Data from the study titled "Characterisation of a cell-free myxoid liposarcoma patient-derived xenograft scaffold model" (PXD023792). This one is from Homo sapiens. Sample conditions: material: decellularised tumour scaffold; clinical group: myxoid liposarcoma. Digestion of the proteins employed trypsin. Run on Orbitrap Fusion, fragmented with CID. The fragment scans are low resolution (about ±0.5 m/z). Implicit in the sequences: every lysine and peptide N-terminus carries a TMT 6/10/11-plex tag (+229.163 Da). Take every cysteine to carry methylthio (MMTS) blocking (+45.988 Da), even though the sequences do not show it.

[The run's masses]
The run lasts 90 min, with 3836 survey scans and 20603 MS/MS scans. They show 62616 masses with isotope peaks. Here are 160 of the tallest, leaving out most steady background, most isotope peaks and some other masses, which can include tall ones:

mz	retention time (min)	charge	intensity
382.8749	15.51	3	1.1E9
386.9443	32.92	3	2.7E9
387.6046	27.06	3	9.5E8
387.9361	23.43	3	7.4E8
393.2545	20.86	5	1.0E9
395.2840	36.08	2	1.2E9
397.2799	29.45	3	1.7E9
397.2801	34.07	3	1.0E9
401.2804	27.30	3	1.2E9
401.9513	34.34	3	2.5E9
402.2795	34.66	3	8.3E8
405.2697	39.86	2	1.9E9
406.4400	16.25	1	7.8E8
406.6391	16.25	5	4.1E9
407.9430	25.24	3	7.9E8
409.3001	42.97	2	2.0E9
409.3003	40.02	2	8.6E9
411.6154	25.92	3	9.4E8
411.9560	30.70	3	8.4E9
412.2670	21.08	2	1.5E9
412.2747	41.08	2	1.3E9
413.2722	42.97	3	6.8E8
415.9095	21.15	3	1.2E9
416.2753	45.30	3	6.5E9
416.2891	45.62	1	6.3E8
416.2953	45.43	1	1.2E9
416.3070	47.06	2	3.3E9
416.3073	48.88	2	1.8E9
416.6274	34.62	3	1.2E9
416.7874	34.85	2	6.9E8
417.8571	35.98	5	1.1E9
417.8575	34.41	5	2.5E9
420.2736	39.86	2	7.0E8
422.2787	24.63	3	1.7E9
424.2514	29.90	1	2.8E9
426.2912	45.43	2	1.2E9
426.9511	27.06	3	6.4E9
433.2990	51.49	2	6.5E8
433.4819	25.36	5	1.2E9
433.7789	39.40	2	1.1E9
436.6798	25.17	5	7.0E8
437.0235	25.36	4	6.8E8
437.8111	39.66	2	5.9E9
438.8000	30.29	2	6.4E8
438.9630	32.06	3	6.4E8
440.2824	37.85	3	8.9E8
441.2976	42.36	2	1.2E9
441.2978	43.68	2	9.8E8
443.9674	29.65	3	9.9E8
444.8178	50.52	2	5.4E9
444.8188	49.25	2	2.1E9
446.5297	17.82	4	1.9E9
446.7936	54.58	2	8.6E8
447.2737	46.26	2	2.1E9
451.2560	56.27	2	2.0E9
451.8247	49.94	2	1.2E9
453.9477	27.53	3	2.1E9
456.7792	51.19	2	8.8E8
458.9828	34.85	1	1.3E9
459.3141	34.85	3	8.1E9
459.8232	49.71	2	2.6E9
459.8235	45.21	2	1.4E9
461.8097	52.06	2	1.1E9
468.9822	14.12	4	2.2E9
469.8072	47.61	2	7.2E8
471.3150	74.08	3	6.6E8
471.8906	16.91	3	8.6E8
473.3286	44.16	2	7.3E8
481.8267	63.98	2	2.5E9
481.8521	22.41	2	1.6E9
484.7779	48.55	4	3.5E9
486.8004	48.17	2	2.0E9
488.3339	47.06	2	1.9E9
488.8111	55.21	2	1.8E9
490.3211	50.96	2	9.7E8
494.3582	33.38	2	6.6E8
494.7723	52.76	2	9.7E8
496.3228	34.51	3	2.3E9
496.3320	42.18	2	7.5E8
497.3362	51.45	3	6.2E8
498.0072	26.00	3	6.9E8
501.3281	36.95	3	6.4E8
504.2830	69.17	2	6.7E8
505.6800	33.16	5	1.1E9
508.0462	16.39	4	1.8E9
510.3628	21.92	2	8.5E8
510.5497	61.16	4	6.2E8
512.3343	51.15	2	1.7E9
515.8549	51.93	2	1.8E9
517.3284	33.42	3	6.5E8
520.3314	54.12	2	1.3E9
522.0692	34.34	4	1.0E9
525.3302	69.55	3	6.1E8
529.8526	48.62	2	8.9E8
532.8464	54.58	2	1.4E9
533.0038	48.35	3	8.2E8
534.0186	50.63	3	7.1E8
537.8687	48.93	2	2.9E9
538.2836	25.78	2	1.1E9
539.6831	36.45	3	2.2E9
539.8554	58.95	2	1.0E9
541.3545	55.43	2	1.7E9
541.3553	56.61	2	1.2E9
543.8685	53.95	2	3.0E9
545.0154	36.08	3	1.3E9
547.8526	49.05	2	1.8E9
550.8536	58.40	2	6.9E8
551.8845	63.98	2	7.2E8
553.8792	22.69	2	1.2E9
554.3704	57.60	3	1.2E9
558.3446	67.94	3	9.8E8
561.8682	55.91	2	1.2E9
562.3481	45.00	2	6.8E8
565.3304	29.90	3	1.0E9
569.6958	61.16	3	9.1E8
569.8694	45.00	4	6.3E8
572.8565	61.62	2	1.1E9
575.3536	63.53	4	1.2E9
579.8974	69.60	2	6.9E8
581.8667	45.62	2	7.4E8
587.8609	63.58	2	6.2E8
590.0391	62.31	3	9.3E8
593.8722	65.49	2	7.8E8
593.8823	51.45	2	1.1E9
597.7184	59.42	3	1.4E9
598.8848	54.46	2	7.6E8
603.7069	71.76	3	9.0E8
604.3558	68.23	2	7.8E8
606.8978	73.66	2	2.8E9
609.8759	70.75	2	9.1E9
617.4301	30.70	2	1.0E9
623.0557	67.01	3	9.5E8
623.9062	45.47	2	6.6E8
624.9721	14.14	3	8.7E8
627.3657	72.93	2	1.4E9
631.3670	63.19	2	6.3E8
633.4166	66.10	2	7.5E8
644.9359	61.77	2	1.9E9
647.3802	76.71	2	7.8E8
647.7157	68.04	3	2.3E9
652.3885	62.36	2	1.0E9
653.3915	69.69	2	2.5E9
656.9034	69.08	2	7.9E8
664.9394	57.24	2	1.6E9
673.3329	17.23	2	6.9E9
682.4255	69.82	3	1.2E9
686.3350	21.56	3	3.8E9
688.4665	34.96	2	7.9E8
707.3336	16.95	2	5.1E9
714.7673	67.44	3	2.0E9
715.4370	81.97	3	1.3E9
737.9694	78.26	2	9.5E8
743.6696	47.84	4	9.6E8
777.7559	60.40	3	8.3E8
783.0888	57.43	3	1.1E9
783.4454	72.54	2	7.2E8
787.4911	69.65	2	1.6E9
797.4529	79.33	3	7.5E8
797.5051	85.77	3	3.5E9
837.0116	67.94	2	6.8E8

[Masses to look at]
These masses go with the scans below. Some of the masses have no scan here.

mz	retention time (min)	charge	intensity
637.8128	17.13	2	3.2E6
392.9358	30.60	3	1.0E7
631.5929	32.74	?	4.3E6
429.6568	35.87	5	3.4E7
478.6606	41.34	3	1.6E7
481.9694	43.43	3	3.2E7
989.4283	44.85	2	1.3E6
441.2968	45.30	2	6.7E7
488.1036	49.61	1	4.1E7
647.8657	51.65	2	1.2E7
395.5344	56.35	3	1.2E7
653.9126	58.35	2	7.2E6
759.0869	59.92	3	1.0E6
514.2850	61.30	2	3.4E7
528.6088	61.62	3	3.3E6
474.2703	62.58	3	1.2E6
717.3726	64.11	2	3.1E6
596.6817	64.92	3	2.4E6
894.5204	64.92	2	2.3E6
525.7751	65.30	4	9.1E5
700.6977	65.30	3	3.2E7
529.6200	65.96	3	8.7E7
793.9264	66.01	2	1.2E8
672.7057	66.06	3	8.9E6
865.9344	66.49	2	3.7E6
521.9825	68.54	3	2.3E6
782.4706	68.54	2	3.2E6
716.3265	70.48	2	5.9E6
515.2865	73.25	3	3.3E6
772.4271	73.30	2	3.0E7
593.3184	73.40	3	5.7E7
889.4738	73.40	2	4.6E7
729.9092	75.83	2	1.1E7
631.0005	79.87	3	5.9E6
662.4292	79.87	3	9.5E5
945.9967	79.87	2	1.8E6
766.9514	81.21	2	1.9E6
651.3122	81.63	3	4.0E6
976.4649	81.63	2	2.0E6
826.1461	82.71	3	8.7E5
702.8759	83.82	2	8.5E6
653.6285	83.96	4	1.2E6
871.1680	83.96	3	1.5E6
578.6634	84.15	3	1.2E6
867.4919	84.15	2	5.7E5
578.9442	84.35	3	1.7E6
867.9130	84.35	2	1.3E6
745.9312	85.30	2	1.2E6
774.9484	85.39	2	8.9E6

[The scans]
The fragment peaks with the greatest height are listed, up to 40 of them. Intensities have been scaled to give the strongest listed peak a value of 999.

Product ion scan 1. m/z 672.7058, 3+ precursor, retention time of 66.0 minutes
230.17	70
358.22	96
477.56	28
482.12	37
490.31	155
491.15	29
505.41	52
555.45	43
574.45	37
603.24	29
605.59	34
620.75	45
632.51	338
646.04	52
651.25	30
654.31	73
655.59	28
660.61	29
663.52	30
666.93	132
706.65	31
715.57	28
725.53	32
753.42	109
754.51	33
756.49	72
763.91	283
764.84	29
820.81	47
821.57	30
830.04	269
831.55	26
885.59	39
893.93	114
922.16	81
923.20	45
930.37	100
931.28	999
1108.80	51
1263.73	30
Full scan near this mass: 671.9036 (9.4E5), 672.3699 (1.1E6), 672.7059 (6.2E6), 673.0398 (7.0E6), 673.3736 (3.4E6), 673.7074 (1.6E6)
Assignments: 490.31 (y2 +NK), 555.45 (y5(2+) +FKN(deam)), 1263.73 (y7 +PG), 632.51 (y7(2+)), 756.49 (y9(2+) +CV), 830.04 (y10(2+) +F), 358.22 (b1 +Q), 505.41 (b2 +F), 654.31 (b3 +C), 753.42 (b4 +V), 706.65 (b8(2+)), 763.91 (b9(2+) +N(deam)), 666.93 (prec-H2O(3+)), 491.15 (y2+i), 754.51 (b4+i)
Possible peptides:
1. QFCVPGFKN(deam)NK (0.98)

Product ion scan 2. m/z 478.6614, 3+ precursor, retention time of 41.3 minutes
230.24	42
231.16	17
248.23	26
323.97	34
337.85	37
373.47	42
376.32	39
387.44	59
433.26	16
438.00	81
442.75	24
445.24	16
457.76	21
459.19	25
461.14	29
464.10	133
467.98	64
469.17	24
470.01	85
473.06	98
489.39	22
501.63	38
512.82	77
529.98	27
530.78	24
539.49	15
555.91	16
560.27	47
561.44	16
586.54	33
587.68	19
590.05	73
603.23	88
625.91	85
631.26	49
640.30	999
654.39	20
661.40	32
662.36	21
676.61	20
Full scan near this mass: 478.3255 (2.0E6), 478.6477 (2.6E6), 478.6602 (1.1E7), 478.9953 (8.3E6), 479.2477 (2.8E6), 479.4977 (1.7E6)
Assignments: 376.32 (y1 +K), 489.39 (y2 +I), 560.27 (y3 +A), 661.40 (y4 +T), 438.00 (b4(2+)), 529.98 (b6(2+) +AI), 561.44 (y3+i)
Possible peptides:
1. SKVTAIK (0.95)

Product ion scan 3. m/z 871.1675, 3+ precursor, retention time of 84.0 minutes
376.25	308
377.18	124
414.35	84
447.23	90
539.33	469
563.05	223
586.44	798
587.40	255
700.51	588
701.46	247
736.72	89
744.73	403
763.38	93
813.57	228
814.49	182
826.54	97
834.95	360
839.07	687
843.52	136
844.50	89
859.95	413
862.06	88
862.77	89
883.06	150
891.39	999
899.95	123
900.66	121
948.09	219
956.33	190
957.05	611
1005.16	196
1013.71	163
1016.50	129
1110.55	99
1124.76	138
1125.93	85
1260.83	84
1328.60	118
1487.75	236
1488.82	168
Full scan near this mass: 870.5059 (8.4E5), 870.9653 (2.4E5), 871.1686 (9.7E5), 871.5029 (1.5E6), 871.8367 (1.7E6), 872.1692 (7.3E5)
Assignments: 376.25 (y1 +K), 586.44 (y3 +PI), 700.51 (y4 +N), 813.57 (y5 +L), 1124.76 (y8 +PTL), 563.05 (y8(2+)), 1016.50 (b7), 1487.75 (b11), 744.73 (b11(2+)), 843.52 (b13(2+) +PT), 899.95 (b14(2+) +L), 1013.71 (b16(2+) +LN), 587.40 (y3+i), 701.46 (y4+i), 1125.93 (y8+i), 1488.82 (b11+i)
Possible peptides:
1. FPTLTNINENNPTLLNPIK (0.90)

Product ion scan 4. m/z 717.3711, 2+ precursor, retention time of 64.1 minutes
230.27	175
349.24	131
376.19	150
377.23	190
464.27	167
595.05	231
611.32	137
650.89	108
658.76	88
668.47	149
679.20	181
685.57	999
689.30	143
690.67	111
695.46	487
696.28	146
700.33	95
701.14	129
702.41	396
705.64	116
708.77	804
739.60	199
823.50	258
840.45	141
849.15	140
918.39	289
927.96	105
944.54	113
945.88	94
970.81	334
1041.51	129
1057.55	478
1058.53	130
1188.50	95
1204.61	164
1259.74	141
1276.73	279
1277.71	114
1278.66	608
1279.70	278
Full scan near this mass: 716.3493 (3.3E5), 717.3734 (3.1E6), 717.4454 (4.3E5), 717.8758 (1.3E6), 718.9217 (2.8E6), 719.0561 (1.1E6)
Assignments: 695.46 (y6), 823.50 (y8 +GA), 970.81 (y9 +F), 1057.55 (y10 +S), 377.23 (b1 +F), 464.27 (b2 +S), 611.32 (b3 +F), 668.47 (b4 +G), 739.60 (b5 +A), 840.45 (b6 +T), 1041.51 (b8 +SN), 1188.50 (b9 +F), 1259.74 (b10 +A), 349.24 (a1), 708.77 (prec-H2O(2+)), 696.28 (y6+i), 1058.53 (y10+i)
Possible peptides:
1. FSFGATSNFAR (0.99)

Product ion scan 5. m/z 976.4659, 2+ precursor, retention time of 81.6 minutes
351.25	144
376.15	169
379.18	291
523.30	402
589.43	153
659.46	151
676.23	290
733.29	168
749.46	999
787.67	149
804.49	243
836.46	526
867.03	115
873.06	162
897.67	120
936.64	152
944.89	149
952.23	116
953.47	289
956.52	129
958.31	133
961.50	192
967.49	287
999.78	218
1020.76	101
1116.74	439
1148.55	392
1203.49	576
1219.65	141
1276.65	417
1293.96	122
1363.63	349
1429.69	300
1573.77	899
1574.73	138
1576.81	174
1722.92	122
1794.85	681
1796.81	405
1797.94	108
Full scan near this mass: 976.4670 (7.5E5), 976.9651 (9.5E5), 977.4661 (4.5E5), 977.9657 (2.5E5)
Assignments: 376.15 (y1 +K), 523.30 (y2 +F), 749.46 (y4 +PE), 836.46 (y5 +S), 999.78 (y6 +Y), 1148.55 (y7 +C), 1219.65 (y8 +A), 1276.65 (y9 +G), 1363.63 (y10 +S), 1573.77 (y12 +PL), 787.67 (y12(2+)), 379.18 (b1 +C), 589.43 (b3 +PL), 676.23 (b4 +S), 733.29 (b5 +G), 804.49 (b6 +A), 953.47 (b7 +C), 1116.74 (b8 +Y), 1203.49 (b9 +S), 1429.69 (b11 +PE), 1576.81 (b12 +F), 351.25 (a1), 967.49 (prec-H2O(2+)), 1574.73 (y12+i)
Possible peptides:
1. CPLSGACYSPEFK (0.99)

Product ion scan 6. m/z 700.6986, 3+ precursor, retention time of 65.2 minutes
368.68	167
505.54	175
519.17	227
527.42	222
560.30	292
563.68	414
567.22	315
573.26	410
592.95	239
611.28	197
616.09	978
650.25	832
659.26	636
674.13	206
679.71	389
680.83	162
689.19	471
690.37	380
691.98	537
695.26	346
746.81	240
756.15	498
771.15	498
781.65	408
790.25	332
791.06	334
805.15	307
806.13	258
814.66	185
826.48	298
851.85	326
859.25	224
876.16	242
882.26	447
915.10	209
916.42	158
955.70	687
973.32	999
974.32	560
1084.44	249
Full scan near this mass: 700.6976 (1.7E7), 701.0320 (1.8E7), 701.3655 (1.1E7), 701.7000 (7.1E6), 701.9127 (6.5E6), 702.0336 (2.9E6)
Assignments: 560.30 (y5), 689.19 (y6 +E), 916.42 (y8 +NL), 368.68 (b2(2+) +CK), 519.17 (b5(2+) +PGF), 592.95 (b6(2+) +F), 650.25 (b7(2+) +N), 771.15 (b9(2+) +LE), 814.66 (b10(2+) +S), 915.10 (b12(2+) +SN)
Possible peptides:
1. CKPGFFNLESSNPR (0.99)

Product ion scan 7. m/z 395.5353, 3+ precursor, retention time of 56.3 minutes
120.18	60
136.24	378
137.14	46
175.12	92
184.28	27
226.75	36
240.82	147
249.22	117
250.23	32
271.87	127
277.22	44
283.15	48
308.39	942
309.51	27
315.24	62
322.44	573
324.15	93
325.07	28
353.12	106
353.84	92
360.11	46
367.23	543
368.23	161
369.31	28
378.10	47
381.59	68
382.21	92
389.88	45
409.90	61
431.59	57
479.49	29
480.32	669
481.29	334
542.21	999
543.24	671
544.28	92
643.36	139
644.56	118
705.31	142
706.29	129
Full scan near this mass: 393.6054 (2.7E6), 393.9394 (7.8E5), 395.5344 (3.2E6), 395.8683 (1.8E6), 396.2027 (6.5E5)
Assignments: 175.12 (y1 +R), 324.15 (y2 +C), 542.21 (y4 +FA), 271.87 (y4(2+)), 705.31 (y5 +Y), 353.12 (y5(2+)), 409.90 (y6(2+) +L), 367.23 (b1 +H), 184.28 (b1(2+)), 480.32 (b2 +L), 240.82 (b2(2+)), 643.36 (b3 +Y), 322.44 (b3(2+)), 378.10 (y3-NH3), 120.18 (imm F), 136.24 (imm Y), 368.23 (b1+i)
Possible peptides:
1. HLYFACR (0.98)

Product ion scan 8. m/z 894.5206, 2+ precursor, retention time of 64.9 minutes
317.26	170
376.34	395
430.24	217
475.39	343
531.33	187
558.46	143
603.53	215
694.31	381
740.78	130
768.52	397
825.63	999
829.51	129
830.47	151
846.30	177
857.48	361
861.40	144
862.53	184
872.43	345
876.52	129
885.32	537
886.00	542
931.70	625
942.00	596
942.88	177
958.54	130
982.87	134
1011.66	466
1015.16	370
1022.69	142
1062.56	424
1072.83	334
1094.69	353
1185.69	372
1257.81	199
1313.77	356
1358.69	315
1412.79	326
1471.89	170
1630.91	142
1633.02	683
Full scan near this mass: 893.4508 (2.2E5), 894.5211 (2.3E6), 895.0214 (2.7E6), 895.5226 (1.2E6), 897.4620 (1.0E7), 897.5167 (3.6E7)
Assignments: 376.34 (y1 +K), 475.39 (y2 +V), 603.53 (y3 +Q), 830.47 (y5 +NL), 931.70 (y6 +T), 1094.69 (y7 +Y), 1257.81 (y8 +Y), 1358.69 (y9 +T), 1471.89 (y10 +L), 317.26 (b1 +S), 430.24 (b2 +L), 531.33 (b3 +T), 694.31 (b4 +Y), 857.48 (b5 +Y), 958.54 (b6 +T), 1072.83 (b7 +N), 1185.69 (b8 +L), 1313.77 (b9 +Q), 1412.79 (b10 +V), 829.51 (a5), 886.00 (prec-H2O(2+))
Possible peptides:
1. SLTYYTNLQVK (0.99)

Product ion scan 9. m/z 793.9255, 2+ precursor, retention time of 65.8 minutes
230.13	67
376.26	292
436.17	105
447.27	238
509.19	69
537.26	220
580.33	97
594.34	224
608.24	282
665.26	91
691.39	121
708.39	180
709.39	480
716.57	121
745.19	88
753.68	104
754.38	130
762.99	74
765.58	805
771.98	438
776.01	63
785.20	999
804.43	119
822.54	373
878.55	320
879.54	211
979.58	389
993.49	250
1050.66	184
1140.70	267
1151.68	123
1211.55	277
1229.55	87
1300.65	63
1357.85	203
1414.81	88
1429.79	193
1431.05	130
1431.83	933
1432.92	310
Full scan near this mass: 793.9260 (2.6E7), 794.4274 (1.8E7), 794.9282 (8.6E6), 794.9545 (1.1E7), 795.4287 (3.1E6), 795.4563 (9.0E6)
Assignments: 376.26 (y1 +K), 447.27 (y2 +A), 594.34 (y3 +F), 708.39 (y4 +N), 765.58 (y5 +G), 878.55 (y6 +L), 979.58 (y7 +T), 1050.66 (y8 +A), 1151.68 (y9 +T), 1300.65 (y10 +C), 436.17 (b2 +GC), 537.26 (b3 +T), 608.24 (b4 +A), 709.39 (b5 +T), 822.54 (b6 +L), 993.49 (b8 +GN), 1140.70 (b9 +F), 1211.55 (b10 +A), 804.43 (b6-H2O), 509.19 (a3), 580.33 (a4), 691.39 (y4-NH3 or b5-H2O), 785.20 (prec-H2O(2+))
Possible peptides:
1. GCTATLGNFAK (0.99)

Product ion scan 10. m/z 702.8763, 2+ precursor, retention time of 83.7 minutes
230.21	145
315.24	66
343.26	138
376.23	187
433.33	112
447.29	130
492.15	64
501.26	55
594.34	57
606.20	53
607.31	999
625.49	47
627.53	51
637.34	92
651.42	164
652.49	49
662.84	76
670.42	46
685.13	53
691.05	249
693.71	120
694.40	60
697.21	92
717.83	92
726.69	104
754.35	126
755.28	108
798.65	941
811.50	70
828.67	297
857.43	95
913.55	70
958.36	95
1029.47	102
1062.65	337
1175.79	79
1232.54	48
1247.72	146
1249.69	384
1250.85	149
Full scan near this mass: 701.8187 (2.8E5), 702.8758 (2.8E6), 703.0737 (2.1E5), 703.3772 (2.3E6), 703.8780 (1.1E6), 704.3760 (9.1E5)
Assignments: 376.23 (y1 +K), 447.29 (y2 +A), 594.34 (y3 +F), 651.42 (y4 +G), 798.65 (y5 +F), 913.55 (y6 +D), 1062.65 (y7 +C), 343.26 (b1 +I), 492.15 (b2 +C), 607.31 (b3 +D), 754.35 (b4 +F), 811.50 (b5 +G), 958.36 (b6 +F), 1029.47 (b7 +A), 315.24 (a1), 693.71 (prec-H2O(2+)), 652.49 (y4+i)
Possible peptides:
1. ICDFGFAK (0.85)
2. LCDFGFAK (0.15)

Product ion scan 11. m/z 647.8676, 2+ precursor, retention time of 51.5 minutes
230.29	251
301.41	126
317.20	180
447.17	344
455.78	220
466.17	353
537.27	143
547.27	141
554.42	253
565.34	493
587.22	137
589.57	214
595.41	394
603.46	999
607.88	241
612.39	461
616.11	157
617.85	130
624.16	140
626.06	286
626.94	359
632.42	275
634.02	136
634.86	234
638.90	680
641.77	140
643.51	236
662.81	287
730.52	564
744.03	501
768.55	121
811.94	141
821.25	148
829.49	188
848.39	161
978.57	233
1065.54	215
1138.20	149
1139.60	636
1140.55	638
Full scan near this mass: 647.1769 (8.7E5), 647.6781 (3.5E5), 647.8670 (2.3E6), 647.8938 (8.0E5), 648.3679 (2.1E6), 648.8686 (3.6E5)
Assignments: 447.17 (y2 +KA), 643.51 (y4 +PV), 730.52 (y5 +S), 829.49 (y6 +V), 978.57 (y7 +C), 317.20 (b1 +S), 466.17 (b2 +C), 565.34 (b3 +V), 848.39 (b6 +SPV), 603.46 (b7(2+) +K), 547.27 (b3-H2O), 537.27 (a3), 638.90 (prec-H2O(2+))
Possible peptides:
1. SCVSPVKA (0.99)

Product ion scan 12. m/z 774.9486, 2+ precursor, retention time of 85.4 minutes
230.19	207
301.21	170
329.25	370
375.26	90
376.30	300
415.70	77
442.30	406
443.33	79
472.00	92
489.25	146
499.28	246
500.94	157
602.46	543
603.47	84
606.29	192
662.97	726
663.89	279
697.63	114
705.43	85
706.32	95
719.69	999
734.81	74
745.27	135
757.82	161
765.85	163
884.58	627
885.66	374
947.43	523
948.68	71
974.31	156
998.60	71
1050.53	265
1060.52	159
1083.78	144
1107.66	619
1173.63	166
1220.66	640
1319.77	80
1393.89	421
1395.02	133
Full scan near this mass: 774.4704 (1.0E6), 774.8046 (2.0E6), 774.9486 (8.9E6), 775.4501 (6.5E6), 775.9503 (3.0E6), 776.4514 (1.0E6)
Assignments: 376.30 (y1 +K), 489.25 (y2 +L), 602.46 (y3 +I), 1050.53 (y7), 1107.66 (y8 +G), 1220.66 (y9 +L), 329.25 (b1 +V), 442.30 (b2 +L), 499.28 (b3 +G), 745.27 (b5 +PC), 947.43 (b7 +SD), 1060.52 (b8 +I), 1173.63 (b9 +L), 301.21 (a1), 765.85 (prec-H2O(2+)), 443.33 (b2+i), 603.47 (y3+i)
Possible peptides:
1. VLGPCSDILK (0.99)

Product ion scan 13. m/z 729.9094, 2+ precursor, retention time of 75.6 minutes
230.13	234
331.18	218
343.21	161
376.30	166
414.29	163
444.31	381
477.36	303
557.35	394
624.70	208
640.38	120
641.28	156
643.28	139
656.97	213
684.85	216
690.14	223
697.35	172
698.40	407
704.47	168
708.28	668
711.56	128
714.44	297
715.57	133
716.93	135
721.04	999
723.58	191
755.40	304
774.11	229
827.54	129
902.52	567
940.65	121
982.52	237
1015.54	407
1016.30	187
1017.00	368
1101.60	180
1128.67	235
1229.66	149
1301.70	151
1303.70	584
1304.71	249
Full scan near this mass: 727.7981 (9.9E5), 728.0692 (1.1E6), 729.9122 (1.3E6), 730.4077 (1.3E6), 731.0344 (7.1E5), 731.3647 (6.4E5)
Assignments: 376.30 (y1 +K), 477.36 (y2 +T), 755.40 (y4 +CE), 902.52 (y5 +F), 1015.54 (y6 +I), 1128.67 (y7 +I), 331.18 (b1 +T), 444.31 (b2 +I), 557.35 (b3 +I), 704.47 (b4 +F), 982.52 (b6 +CE), 721.04 (prec-H2O(2+))
Possible peptides:
1. TIIFCETK (0.99)

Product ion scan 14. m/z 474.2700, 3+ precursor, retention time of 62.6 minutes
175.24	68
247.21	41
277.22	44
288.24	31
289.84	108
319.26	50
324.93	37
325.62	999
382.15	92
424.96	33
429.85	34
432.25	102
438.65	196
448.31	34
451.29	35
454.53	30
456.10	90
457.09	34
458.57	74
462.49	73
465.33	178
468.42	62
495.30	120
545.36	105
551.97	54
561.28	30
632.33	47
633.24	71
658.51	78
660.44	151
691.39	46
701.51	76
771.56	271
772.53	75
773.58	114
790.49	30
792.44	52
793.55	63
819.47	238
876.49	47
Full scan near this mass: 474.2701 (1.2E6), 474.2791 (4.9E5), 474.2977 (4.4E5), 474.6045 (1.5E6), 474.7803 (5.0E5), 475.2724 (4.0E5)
Assignments: 175.24 (y1 +R), 319.26 (y3 +SG), 432.25 (y4 +I), 545.36 (y5 +I), 658.51 (y6 +I), 771.56 (y7 +I), 325.62 (b3(2+) +RCD), 382.15 (b4(2+) +I), 876.49 (b5 +I), 438.65 (b5(2+)), 495.30 (b6(2+) +I), 551.97 (b7(2+) +I), 632.33 (b3-H2O), 772.53 (y7+i)
Possible peptides:
1. RCDIIIISGR (0.99)

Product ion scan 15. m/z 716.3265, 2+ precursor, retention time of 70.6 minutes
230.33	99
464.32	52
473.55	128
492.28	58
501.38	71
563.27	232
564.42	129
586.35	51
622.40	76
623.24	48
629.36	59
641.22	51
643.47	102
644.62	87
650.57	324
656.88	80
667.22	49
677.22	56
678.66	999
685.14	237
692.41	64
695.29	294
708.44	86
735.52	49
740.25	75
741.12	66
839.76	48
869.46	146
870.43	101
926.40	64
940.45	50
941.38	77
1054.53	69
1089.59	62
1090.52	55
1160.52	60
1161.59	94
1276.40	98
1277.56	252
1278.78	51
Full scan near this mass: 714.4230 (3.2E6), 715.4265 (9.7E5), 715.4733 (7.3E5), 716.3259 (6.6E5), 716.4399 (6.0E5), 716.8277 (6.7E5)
Assignments: 563.27 (y5), 692.41 (y6 +E), 940.45 (y8 +CV), 492.28 (b2 +CL), 641.22 (b3 +C), 740.25 (b4 +V), 869.46 (b5 +E), 926.40 (b6 +G), 1089.59 (b7 +Y), 1160.52 (b8 +A), 464.32 (a2), 870.43 (b5+i), 1090.52 (b7+i)
Possible peptides:
1. CLCVEGYAPR (0.90)

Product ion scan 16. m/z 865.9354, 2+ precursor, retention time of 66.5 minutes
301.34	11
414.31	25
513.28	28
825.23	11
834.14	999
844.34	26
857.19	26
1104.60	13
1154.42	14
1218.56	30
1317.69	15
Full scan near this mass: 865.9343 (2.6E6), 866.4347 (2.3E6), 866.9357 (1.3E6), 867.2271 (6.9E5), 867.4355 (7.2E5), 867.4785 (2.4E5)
Assignments: 1218.56 (y10), 1317.69 (y11 +V), 414.31 (b2 +AL), 513.28 (b3 +V), 1104.60 (b8), 857.19 (prec-H2O(2+))
Possible peptides:
1. ALVSQCNLYM(ox)AAR (0.90)

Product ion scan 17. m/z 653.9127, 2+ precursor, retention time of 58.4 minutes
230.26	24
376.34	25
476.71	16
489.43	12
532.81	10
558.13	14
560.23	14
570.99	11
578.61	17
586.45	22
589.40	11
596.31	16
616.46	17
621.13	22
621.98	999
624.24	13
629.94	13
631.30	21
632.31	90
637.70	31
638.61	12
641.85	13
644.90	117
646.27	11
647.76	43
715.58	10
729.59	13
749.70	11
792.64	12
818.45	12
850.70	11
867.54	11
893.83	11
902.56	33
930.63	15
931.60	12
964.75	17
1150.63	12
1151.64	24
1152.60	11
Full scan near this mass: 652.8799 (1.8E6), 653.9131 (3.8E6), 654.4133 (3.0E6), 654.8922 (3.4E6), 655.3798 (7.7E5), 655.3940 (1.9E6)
Assignments: 376.34 (y1 +K), 586.45 (y3 +PL), 644.90 (prec-H2O(2+))
Possible peptides:
1. NLTYPLK (0.75)
2. IQSLM(ox)LK (0.15)

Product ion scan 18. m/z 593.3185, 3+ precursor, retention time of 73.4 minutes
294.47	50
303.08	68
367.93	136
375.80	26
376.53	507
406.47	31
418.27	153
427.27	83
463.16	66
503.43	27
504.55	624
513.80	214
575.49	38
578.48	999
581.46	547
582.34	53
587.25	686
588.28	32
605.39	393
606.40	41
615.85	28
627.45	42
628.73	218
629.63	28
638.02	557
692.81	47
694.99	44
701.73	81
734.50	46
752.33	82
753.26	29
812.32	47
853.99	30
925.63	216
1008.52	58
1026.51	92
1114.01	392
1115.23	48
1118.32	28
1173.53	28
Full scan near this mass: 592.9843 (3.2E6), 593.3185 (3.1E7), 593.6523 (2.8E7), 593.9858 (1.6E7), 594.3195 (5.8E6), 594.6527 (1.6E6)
Assignments: 376.53 (y1 +K), 504.55 (y2 +Q), 605.39 (y3 +T), 752.33 (y4 +F), 427.27 (y5(2+) +T), 812.32 (b5), 925.63 (b6 +L), 463.16 (b6(2+)), 1026.51 (b7 +T), 513.80 (b7(2+)), 1173.53 (b8 +F), 587.25 (b8(2+)), 638.02 (b9(2+) +T), 701.73 (b10(2+) +Q), 734.50 (y4-H2O), 367.93 (y4-H2O(2+)), 418.27 (y5-H2O(2+)), 503.43 (y7-H2O(2+)), 1008.52 (b7-H2O), 578.48 (b8-H2O(2+)), 628.73 (b9-H2O(2+)), 692.81 (b10-H2O(2+)), 606.40 (y3+i), 753.26 (y4+i)
Possible peptides:
1. VCNYGLTFTQK (0.99)

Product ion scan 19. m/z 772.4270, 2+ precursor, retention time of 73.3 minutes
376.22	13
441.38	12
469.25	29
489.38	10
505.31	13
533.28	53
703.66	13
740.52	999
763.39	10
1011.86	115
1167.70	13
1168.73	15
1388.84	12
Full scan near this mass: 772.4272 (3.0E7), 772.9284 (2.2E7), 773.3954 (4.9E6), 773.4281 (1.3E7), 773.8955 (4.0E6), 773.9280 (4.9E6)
Assignments: 376.22 (y1 +K), 489.38 (y2 +I), 1011.86 (y6), 533.28 (b3 +M(ox)GV), 1168.73 (b8), 505.31 (a3)
Possible peptides:
1. M(ox)GVPYCIIK (0.90)

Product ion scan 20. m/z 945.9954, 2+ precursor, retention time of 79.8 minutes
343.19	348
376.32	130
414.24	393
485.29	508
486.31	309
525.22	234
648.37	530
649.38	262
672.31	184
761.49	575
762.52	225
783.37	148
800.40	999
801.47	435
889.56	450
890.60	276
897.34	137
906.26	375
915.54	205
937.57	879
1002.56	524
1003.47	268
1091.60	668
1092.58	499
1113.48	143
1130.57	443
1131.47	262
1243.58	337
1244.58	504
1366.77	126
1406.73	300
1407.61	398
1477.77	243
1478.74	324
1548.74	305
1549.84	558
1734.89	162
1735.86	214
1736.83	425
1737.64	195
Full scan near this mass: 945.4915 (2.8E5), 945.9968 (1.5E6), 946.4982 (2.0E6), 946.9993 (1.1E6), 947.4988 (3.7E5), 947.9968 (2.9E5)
Assignments: 376.32 (y1 +K), 525.22 (y2 +C), 672.31 (y3 +F), 800.40 (y4 +Q), 915.54 (y5 +D), 1002.56 (y6 +S), 1130.57 (y7 +Q), 1243.58 (y8 +L), 1406.73 (y9 +Y), 1477.77 (y10 +A), 1548.74 (y11 +A), 343.19 (b1 +I), 414.24 (b2 +A), 485.29 (b3 +A), 648.37 (b4 +Y), 761.49 (b5 +L), 889.56 (b6 +Q), 1091.60 (b8 +SD), 1366.77 (b10 +QF), 783.37 (y4-NH3), 897.34 (y5-H2O), 1113.48 (y7-NH3), 649.38 (b4+i), 762.52 (b5+i), 801.47 (y4+i), 890.60 (b6+i), 1003.47 (y6+i), 1092.58 (b8+i), 1131.47 (y7+i)
Possible peptides:
1. IAAYLQSDQFCK (0.99)

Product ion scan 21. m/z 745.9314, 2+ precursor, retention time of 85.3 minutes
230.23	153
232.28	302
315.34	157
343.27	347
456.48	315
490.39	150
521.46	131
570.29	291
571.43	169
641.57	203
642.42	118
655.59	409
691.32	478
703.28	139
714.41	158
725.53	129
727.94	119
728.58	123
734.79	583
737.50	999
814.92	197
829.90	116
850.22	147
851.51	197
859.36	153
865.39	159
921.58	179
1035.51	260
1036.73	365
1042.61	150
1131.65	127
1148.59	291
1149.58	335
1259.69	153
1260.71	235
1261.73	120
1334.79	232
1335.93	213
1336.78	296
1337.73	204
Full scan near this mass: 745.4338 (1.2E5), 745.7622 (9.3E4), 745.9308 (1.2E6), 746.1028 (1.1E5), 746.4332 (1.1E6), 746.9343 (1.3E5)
Assignments: 232.28 (y2 +GR), 703.28 (y7), 921.58 (y9 +AF), 1035.51 (y10 +N), 1148.59 (y11 +I), 343.27 (b1 +L), 456.48 (b2 +I), 570.29 (b3 +N), 641.57 (b4 +A), 859.36 (b6 +FA), 1259.69 (b10), 1131.65 (y11-NH3), 1042.61 (b8-NH3), 315.34 (a1)
Possible peptides:
1. LINAFASLAEGR (0.99)

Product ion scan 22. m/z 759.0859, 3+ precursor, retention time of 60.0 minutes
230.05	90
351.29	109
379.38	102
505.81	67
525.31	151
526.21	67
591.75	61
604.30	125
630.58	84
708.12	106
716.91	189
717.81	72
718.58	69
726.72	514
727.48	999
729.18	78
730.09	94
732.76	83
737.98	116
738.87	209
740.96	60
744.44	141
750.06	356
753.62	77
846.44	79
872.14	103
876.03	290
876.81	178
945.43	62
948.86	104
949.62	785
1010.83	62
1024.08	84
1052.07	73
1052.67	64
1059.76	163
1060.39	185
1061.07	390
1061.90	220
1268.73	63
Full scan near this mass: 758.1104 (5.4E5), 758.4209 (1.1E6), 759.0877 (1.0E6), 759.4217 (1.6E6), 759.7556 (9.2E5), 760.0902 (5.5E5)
Assignments: 525.31 (y5), 1010.83 (y7 +QK), 505.81 (y7(2+)), 948.86 (y15(2+)), 379.38 (b1 +C), 604.30 (b3 +PQ), 876.03 (b11(2+)), 351.29 (a1), 526.21 (y5+i)
Possible peptides:
1. CPQLQYTGVQKPGPVR (0.90)

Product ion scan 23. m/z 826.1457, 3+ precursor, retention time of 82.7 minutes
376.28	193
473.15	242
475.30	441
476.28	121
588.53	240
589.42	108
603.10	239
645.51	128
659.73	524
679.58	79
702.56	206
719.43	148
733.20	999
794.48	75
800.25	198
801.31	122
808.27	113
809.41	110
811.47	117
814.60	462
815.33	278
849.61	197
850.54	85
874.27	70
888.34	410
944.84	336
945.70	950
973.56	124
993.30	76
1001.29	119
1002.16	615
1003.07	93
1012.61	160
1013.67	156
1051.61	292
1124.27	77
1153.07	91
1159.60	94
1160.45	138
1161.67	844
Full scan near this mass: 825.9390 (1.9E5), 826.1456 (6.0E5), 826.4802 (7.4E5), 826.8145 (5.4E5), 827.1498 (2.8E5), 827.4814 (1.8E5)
Assignments: 376.28 (y1 +K), 475.30 (y2 +V), 588.53 (y3 +I), 702.56 (y4 +N), 849.61 (y5 +F), 1012.61 (y6 +Y), 1159.60 (y7 +F), 945.70 (y11(2+)), 603.10 (b6(2+)), 659.73 (b7(2+) +L), 733.20 (b8(2+) +F), 814.60 (b9(2+) +Y), 888.34 (b10(2+) +F), 473.15 (b2 or b4(2+)), 944.84 (b11(2+) or b4), 476.28 (y2+i), 589.42 (y3+i), 850.54 (y5+i)
Possible peptides:
1. NENKPYLFYFNIVK (0.99)

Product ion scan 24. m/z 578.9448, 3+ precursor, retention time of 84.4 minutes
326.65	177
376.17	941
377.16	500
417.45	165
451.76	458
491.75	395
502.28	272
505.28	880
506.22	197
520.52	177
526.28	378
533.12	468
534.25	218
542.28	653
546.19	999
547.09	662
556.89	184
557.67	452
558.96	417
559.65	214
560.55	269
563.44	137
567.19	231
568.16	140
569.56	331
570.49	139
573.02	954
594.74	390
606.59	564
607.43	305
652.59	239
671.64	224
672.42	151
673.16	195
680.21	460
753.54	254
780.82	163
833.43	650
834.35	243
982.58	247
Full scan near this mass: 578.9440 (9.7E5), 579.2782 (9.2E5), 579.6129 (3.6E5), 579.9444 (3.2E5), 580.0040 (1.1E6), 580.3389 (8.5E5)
Assignments: 376.17 (y1 +K), 505.28 (y2 +E), 652.59 (y3 +M(ox)), 326.65 (y3(2+)), 753.54 (y4 +T), 451.76 (y5(2+) +C), 556.89 (y7(2+) +PL), 526.28 (b2 +FC), 833.43 (b5 +PPL), 417.45 (b5(2+)), 982.58 (b6 +C), 491.75 (b6(2+)), 542.28 (b7(2+) +T), 680.21 (b9(2+) or y9(2+)), 573.02 (prec-H2O(3+)), 506.22 (y2+i), 834.35 (b5+i)
Possible peptides:
1. FCPPLCTM(ox)EK (0.99)

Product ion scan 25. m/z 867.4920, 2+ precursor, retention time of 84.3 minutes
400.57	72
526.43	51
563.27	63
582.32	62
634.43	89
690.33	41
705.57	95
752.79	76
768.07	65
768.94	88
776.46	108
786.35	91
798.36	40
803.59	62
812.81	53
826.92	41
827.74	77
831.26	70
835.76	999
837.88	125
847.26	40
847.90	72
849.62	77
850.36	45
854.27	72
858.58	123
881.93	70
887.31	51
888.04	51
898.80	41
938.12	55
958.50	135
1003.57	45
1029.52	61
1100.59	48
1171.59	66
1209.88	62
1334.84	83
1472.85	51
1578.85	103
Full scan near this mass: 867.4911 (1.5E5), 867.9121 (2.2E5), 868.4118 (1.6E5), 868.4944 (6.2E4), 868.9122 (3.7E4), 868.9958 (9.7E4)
Assignments: 958.50 (y10), 1029.52 (y11 +A), 1100.59 (y12 +A), 1171.59 (y13 +A), 1334.84 (y14 +Y), 400.57 (b2 +GL), 563.27 (b3 +Y), 634.43 (b4 +A), 705.57 (b5 +A), 776.46 (b6 +A), 1003.57 (b9 +AGV), 1472.85 (b14), 858.58 (prec-H2O(2+))
Possible peptides:
1. GLYAAAAGVLAGVESR (0.99)

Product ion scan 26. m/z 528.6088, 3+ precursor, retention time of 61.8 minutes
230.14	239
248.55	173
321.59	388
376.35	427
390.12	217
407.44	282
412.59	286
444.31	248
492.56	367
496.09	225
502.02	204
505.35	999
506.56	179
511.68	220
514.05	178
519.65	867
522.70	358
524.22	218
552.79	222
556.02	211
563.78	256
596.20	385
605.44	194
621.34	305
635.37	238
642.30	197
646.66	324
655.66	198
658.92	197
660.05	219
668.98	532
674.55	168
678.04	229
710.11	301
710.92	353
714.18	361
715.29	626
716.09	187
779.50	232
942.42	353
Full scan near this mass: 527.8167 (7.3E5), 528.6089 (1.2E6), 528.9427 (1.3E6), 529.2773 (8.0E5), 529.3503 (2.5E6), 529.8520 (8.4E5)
Assignments: 376.35 (y1 +K), 505.35 (y2 +E), 642.30 (y3 +H), 621.34 (y7(2+)), 779.50 (b4), 390.12 (b4(2+)), 942.42 (b5 +Y), 522.70 (prec-H2O(3+))
Possible peptides:
1. LWCTYHEK (0.99)

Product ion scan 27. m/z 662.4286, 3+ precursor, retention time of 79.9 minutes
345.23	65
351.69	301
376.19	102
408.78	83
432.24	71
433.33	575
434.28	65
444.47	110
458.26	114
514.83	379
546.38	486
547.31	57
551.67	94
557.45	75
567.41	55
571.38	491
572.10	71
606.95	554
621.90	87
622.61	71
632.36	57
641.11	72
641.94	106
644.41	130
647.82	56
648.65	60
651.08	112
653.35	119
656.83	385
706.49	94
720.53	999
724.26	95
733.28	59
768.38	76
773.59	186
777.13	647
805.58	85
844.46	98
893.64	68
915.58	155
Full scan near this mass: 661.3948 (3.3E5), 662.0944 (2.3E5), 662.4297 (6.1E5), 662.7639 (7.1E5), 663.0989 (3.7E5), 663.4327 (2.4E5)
Assignments: 376.19 (y1 +K), 433.33 (y2 +G), 546.38 (y3 +L), 773.59 (y5 +NL), 844.46 (y6 +A), 351.69 (b2(2+) +KD), 408.78 (b3(2+) +N), 915.58 (b4 +V), 458.26 (b4(2+)), 514.83 (b5(2+) +L), 571.38 (b6(2+) +L), 606.95 (b7(2+) +A), 720.53 (b9(2+) +NL), 777.13 (b10(2+) +L), 805.58 (b11(2+) +G), 656.83 (prec-H2O(3+)), 434.28 (y2+i), 547.31 (y3+i)
Possible peptides:
1. KDNVLLANLLGK (0.99)

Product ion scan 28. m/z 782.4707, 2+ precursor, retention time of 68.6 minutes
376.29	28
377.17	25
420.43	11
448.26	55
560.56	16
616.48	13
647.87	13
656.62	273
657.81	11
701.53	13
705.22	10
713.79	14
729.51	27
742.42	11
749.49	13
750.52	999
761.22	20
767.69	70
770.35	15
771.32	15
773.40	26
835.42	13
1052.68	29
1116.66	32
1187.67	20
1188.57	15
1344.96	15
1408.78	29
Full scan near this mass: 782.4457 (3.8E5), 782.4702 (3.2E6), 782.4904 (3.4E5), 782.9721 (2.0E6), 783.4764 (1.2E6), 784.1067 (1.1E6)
Assignments: 376.29 (y1 +K), 1116.66 (y8), 448.26 (b2 +FA), 729.51 (b5 +PAI), 773.40 (prec-H2O(2+))
Possible peptides:
1. FAPAIM(ox)QALK (0.90)

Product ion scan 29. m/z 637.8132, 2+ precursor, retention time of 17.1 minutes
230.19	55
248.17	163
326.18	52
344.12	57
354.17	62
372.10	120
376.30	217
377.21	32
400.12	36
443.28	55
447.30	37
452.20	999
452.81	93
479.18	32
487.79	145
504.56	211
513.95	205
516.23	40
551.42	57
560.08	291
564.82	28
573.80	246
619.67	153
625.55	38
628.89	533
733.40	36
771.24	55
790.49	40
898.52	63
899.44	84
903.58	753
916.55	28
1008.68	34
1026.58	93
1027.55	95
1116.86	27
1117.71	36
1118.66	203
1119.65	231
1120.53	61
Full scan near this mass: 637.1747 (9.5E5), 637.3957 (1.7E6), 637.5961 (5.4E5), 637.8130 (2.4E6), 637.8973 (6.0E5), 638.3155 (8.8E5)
Assignments: nothing assigned
Possible peptides: unassigned

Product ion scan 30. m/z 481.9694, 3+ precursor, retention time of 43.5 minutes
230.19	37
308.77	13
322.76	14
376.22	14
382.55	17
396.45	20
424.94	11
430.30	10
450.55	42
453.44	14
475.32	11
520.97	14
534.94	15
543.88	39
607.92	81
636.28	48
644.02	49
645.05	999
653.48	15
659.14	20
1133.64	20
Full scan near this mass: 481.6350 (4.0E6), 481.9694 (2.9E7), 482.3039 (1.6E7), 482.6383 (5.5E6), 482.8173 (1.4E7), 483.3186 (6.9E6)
Assignments: 636.28 (y4-NH3)
Possible peptides:
1. GKFGGYK (0.90)

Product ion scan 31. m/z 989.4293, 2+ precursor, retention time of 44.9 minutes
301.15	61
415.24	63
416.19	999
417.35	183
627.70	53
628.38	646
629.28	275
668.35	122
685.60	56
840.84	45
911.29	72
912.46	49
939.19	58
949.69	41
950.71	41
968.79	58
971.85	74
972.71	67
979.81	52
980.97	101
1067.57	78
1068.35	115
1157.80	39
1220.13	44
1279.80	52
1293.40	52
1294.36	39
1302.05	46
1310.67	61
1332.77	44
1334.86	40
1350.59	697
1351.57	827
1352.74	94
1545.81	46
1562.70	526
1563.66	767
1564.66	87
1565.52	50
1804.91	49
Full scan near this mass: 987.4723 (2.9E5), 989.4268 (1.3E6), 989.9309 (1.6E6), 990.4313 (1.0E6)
Assignments: 668.35 (y6), 1067.57 (y10), 1350.59 (y13 +GPE), 1562.70 (y15 +PD), 301.15 (b1 +A), 416.19 (b2 +D), 628.38 (b4 +PD), 685.60 (b5 +G), 911.29 (b7 +PE), 1310.67 (b11), 1332.77 (y13-H2O), 1545.81 (y15-NH3), 417.35 (b2+i), 629.28 (b4+i), 912.46 (b7+i)
Possible peptides:
1. ADPDGPEAQAEACSGER (0.90)

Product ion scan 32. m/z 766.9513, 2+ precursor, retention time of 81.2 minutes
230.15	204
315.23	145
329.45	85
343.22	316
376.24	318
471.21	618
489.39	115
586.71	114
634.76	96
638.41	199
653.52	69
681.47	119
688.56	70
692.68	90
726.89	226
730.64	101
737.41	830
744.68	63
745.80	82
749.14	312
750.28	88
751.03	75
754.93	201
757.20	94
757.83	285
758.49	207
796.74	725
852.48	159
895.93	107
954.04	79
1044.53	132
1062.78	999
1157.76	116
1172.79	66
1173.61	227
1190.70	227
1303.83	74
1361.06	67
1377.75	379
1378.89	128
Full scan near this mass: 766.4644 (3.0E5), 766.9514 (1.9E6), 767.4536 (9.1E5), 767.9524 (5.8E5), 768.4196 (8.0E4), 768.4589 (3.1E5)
Assignments: 376.24 (y1 +K), 489.39 (y2 +I), 638.41 (y3 +C), 737.41 (y4 +V), 852.48 (y5 +D), 1062.78 (y7 +PL), 1190.70 (y8 +Q), 343.22 (b1 +I), 471.21 (b2 +Q), 681.47 (b4 +PL), 796.74 (b5 +D), 1044.53 (b7 +VC), 1157.76 (b8 +I), 1172.79 (y8-H2O), 1173.61 (y8-NH3), 315.23 (a1), 653.52 (a4), 757.83 (prec-H2O(2+))
Possible peptides:
1. IQPLDVCIK (0.99)

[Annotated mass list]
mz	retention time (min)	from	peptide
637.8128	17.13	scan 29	no label
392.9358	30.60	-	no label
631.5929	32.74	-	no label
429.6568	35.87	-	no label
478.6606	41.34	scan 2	SKVTAIK
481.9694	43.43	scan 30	GKFGGYK
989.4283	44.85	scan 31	ADPDGPEAQAEACSGER
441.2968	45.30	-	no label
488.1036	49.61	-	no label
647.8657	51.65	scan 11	SCVSPVKA
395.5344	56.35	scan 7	HLYFACR
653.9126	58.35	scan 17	NLTYPLK (uncertain)
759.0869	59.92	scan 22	CPQLQYTGVQKPGPVR
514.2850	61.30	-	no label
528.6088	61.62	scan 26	LWCTYHEK
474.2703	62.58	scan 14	RCDIIIISGR
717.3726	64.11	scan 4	FSFGATSNFAR
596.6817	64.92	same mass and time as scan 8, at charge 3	SLTYYTNLQVK
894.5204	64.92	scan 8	SLTYYTNLQVK
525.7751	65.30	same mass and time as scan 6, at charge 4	CKPGFFNLESSNPR
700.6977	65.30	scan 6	CKPGFFNLESSNPR
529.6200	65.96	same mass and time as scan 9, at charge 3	GCTATLGNFAK
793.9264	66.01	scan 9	GCTATLGNFAK
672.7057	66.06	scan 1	QFCVPGFKN(deam)NK
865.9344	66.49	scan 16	ALVSQCNLYM(ox)AAR
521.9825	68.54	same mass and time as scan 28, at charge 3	FAPAIM(ox)QALK
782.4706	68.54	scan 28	FAPAIM(ox)QALK
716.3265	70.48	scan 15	CLCVEGYAPR
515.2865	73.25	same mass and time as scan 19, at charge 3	M(ox)GVPYCIIK
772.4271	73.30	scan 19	M(ox)GVPYCIIK
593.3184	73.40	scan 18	VCNYGLTFTQK
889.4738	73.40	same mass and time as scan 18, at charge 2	VCNYGLTFTQK
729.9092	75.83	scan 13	TIIFCETK
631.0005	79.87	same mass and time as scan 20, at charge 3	IAAYLQSDQFCK
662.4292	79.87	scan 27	KDNVLLANLLGK
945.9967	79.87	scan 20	IAAYLQSDQFCK
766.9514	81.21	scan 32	IQPLDVCIK
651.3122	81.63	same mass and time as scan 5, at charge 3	CPLSGACYSPEFK
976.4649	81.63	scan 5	CPLSGACYSPEFK
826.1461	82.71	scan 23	NENKPYLFYFNIVK
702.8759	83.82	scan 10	ICDFGFAK
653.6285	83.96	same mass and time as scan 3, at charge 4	FPTLTNINENNPTLLNPIK
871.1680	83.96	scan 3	FPTLTNINENNPTLLNPIK
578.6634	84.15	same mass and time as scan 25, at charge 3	GLYAAAAGVLAGVESR
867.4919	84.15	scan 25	GLYAAAAGVLAGVESR
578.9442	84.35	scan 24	FCPPLCTM(ox)EK
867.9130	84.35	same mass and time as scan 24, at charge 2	FCPPLCTM(ox)EK
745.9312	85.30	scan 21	LINAFASLAEGR
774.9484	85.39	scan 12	VLGPCSDILK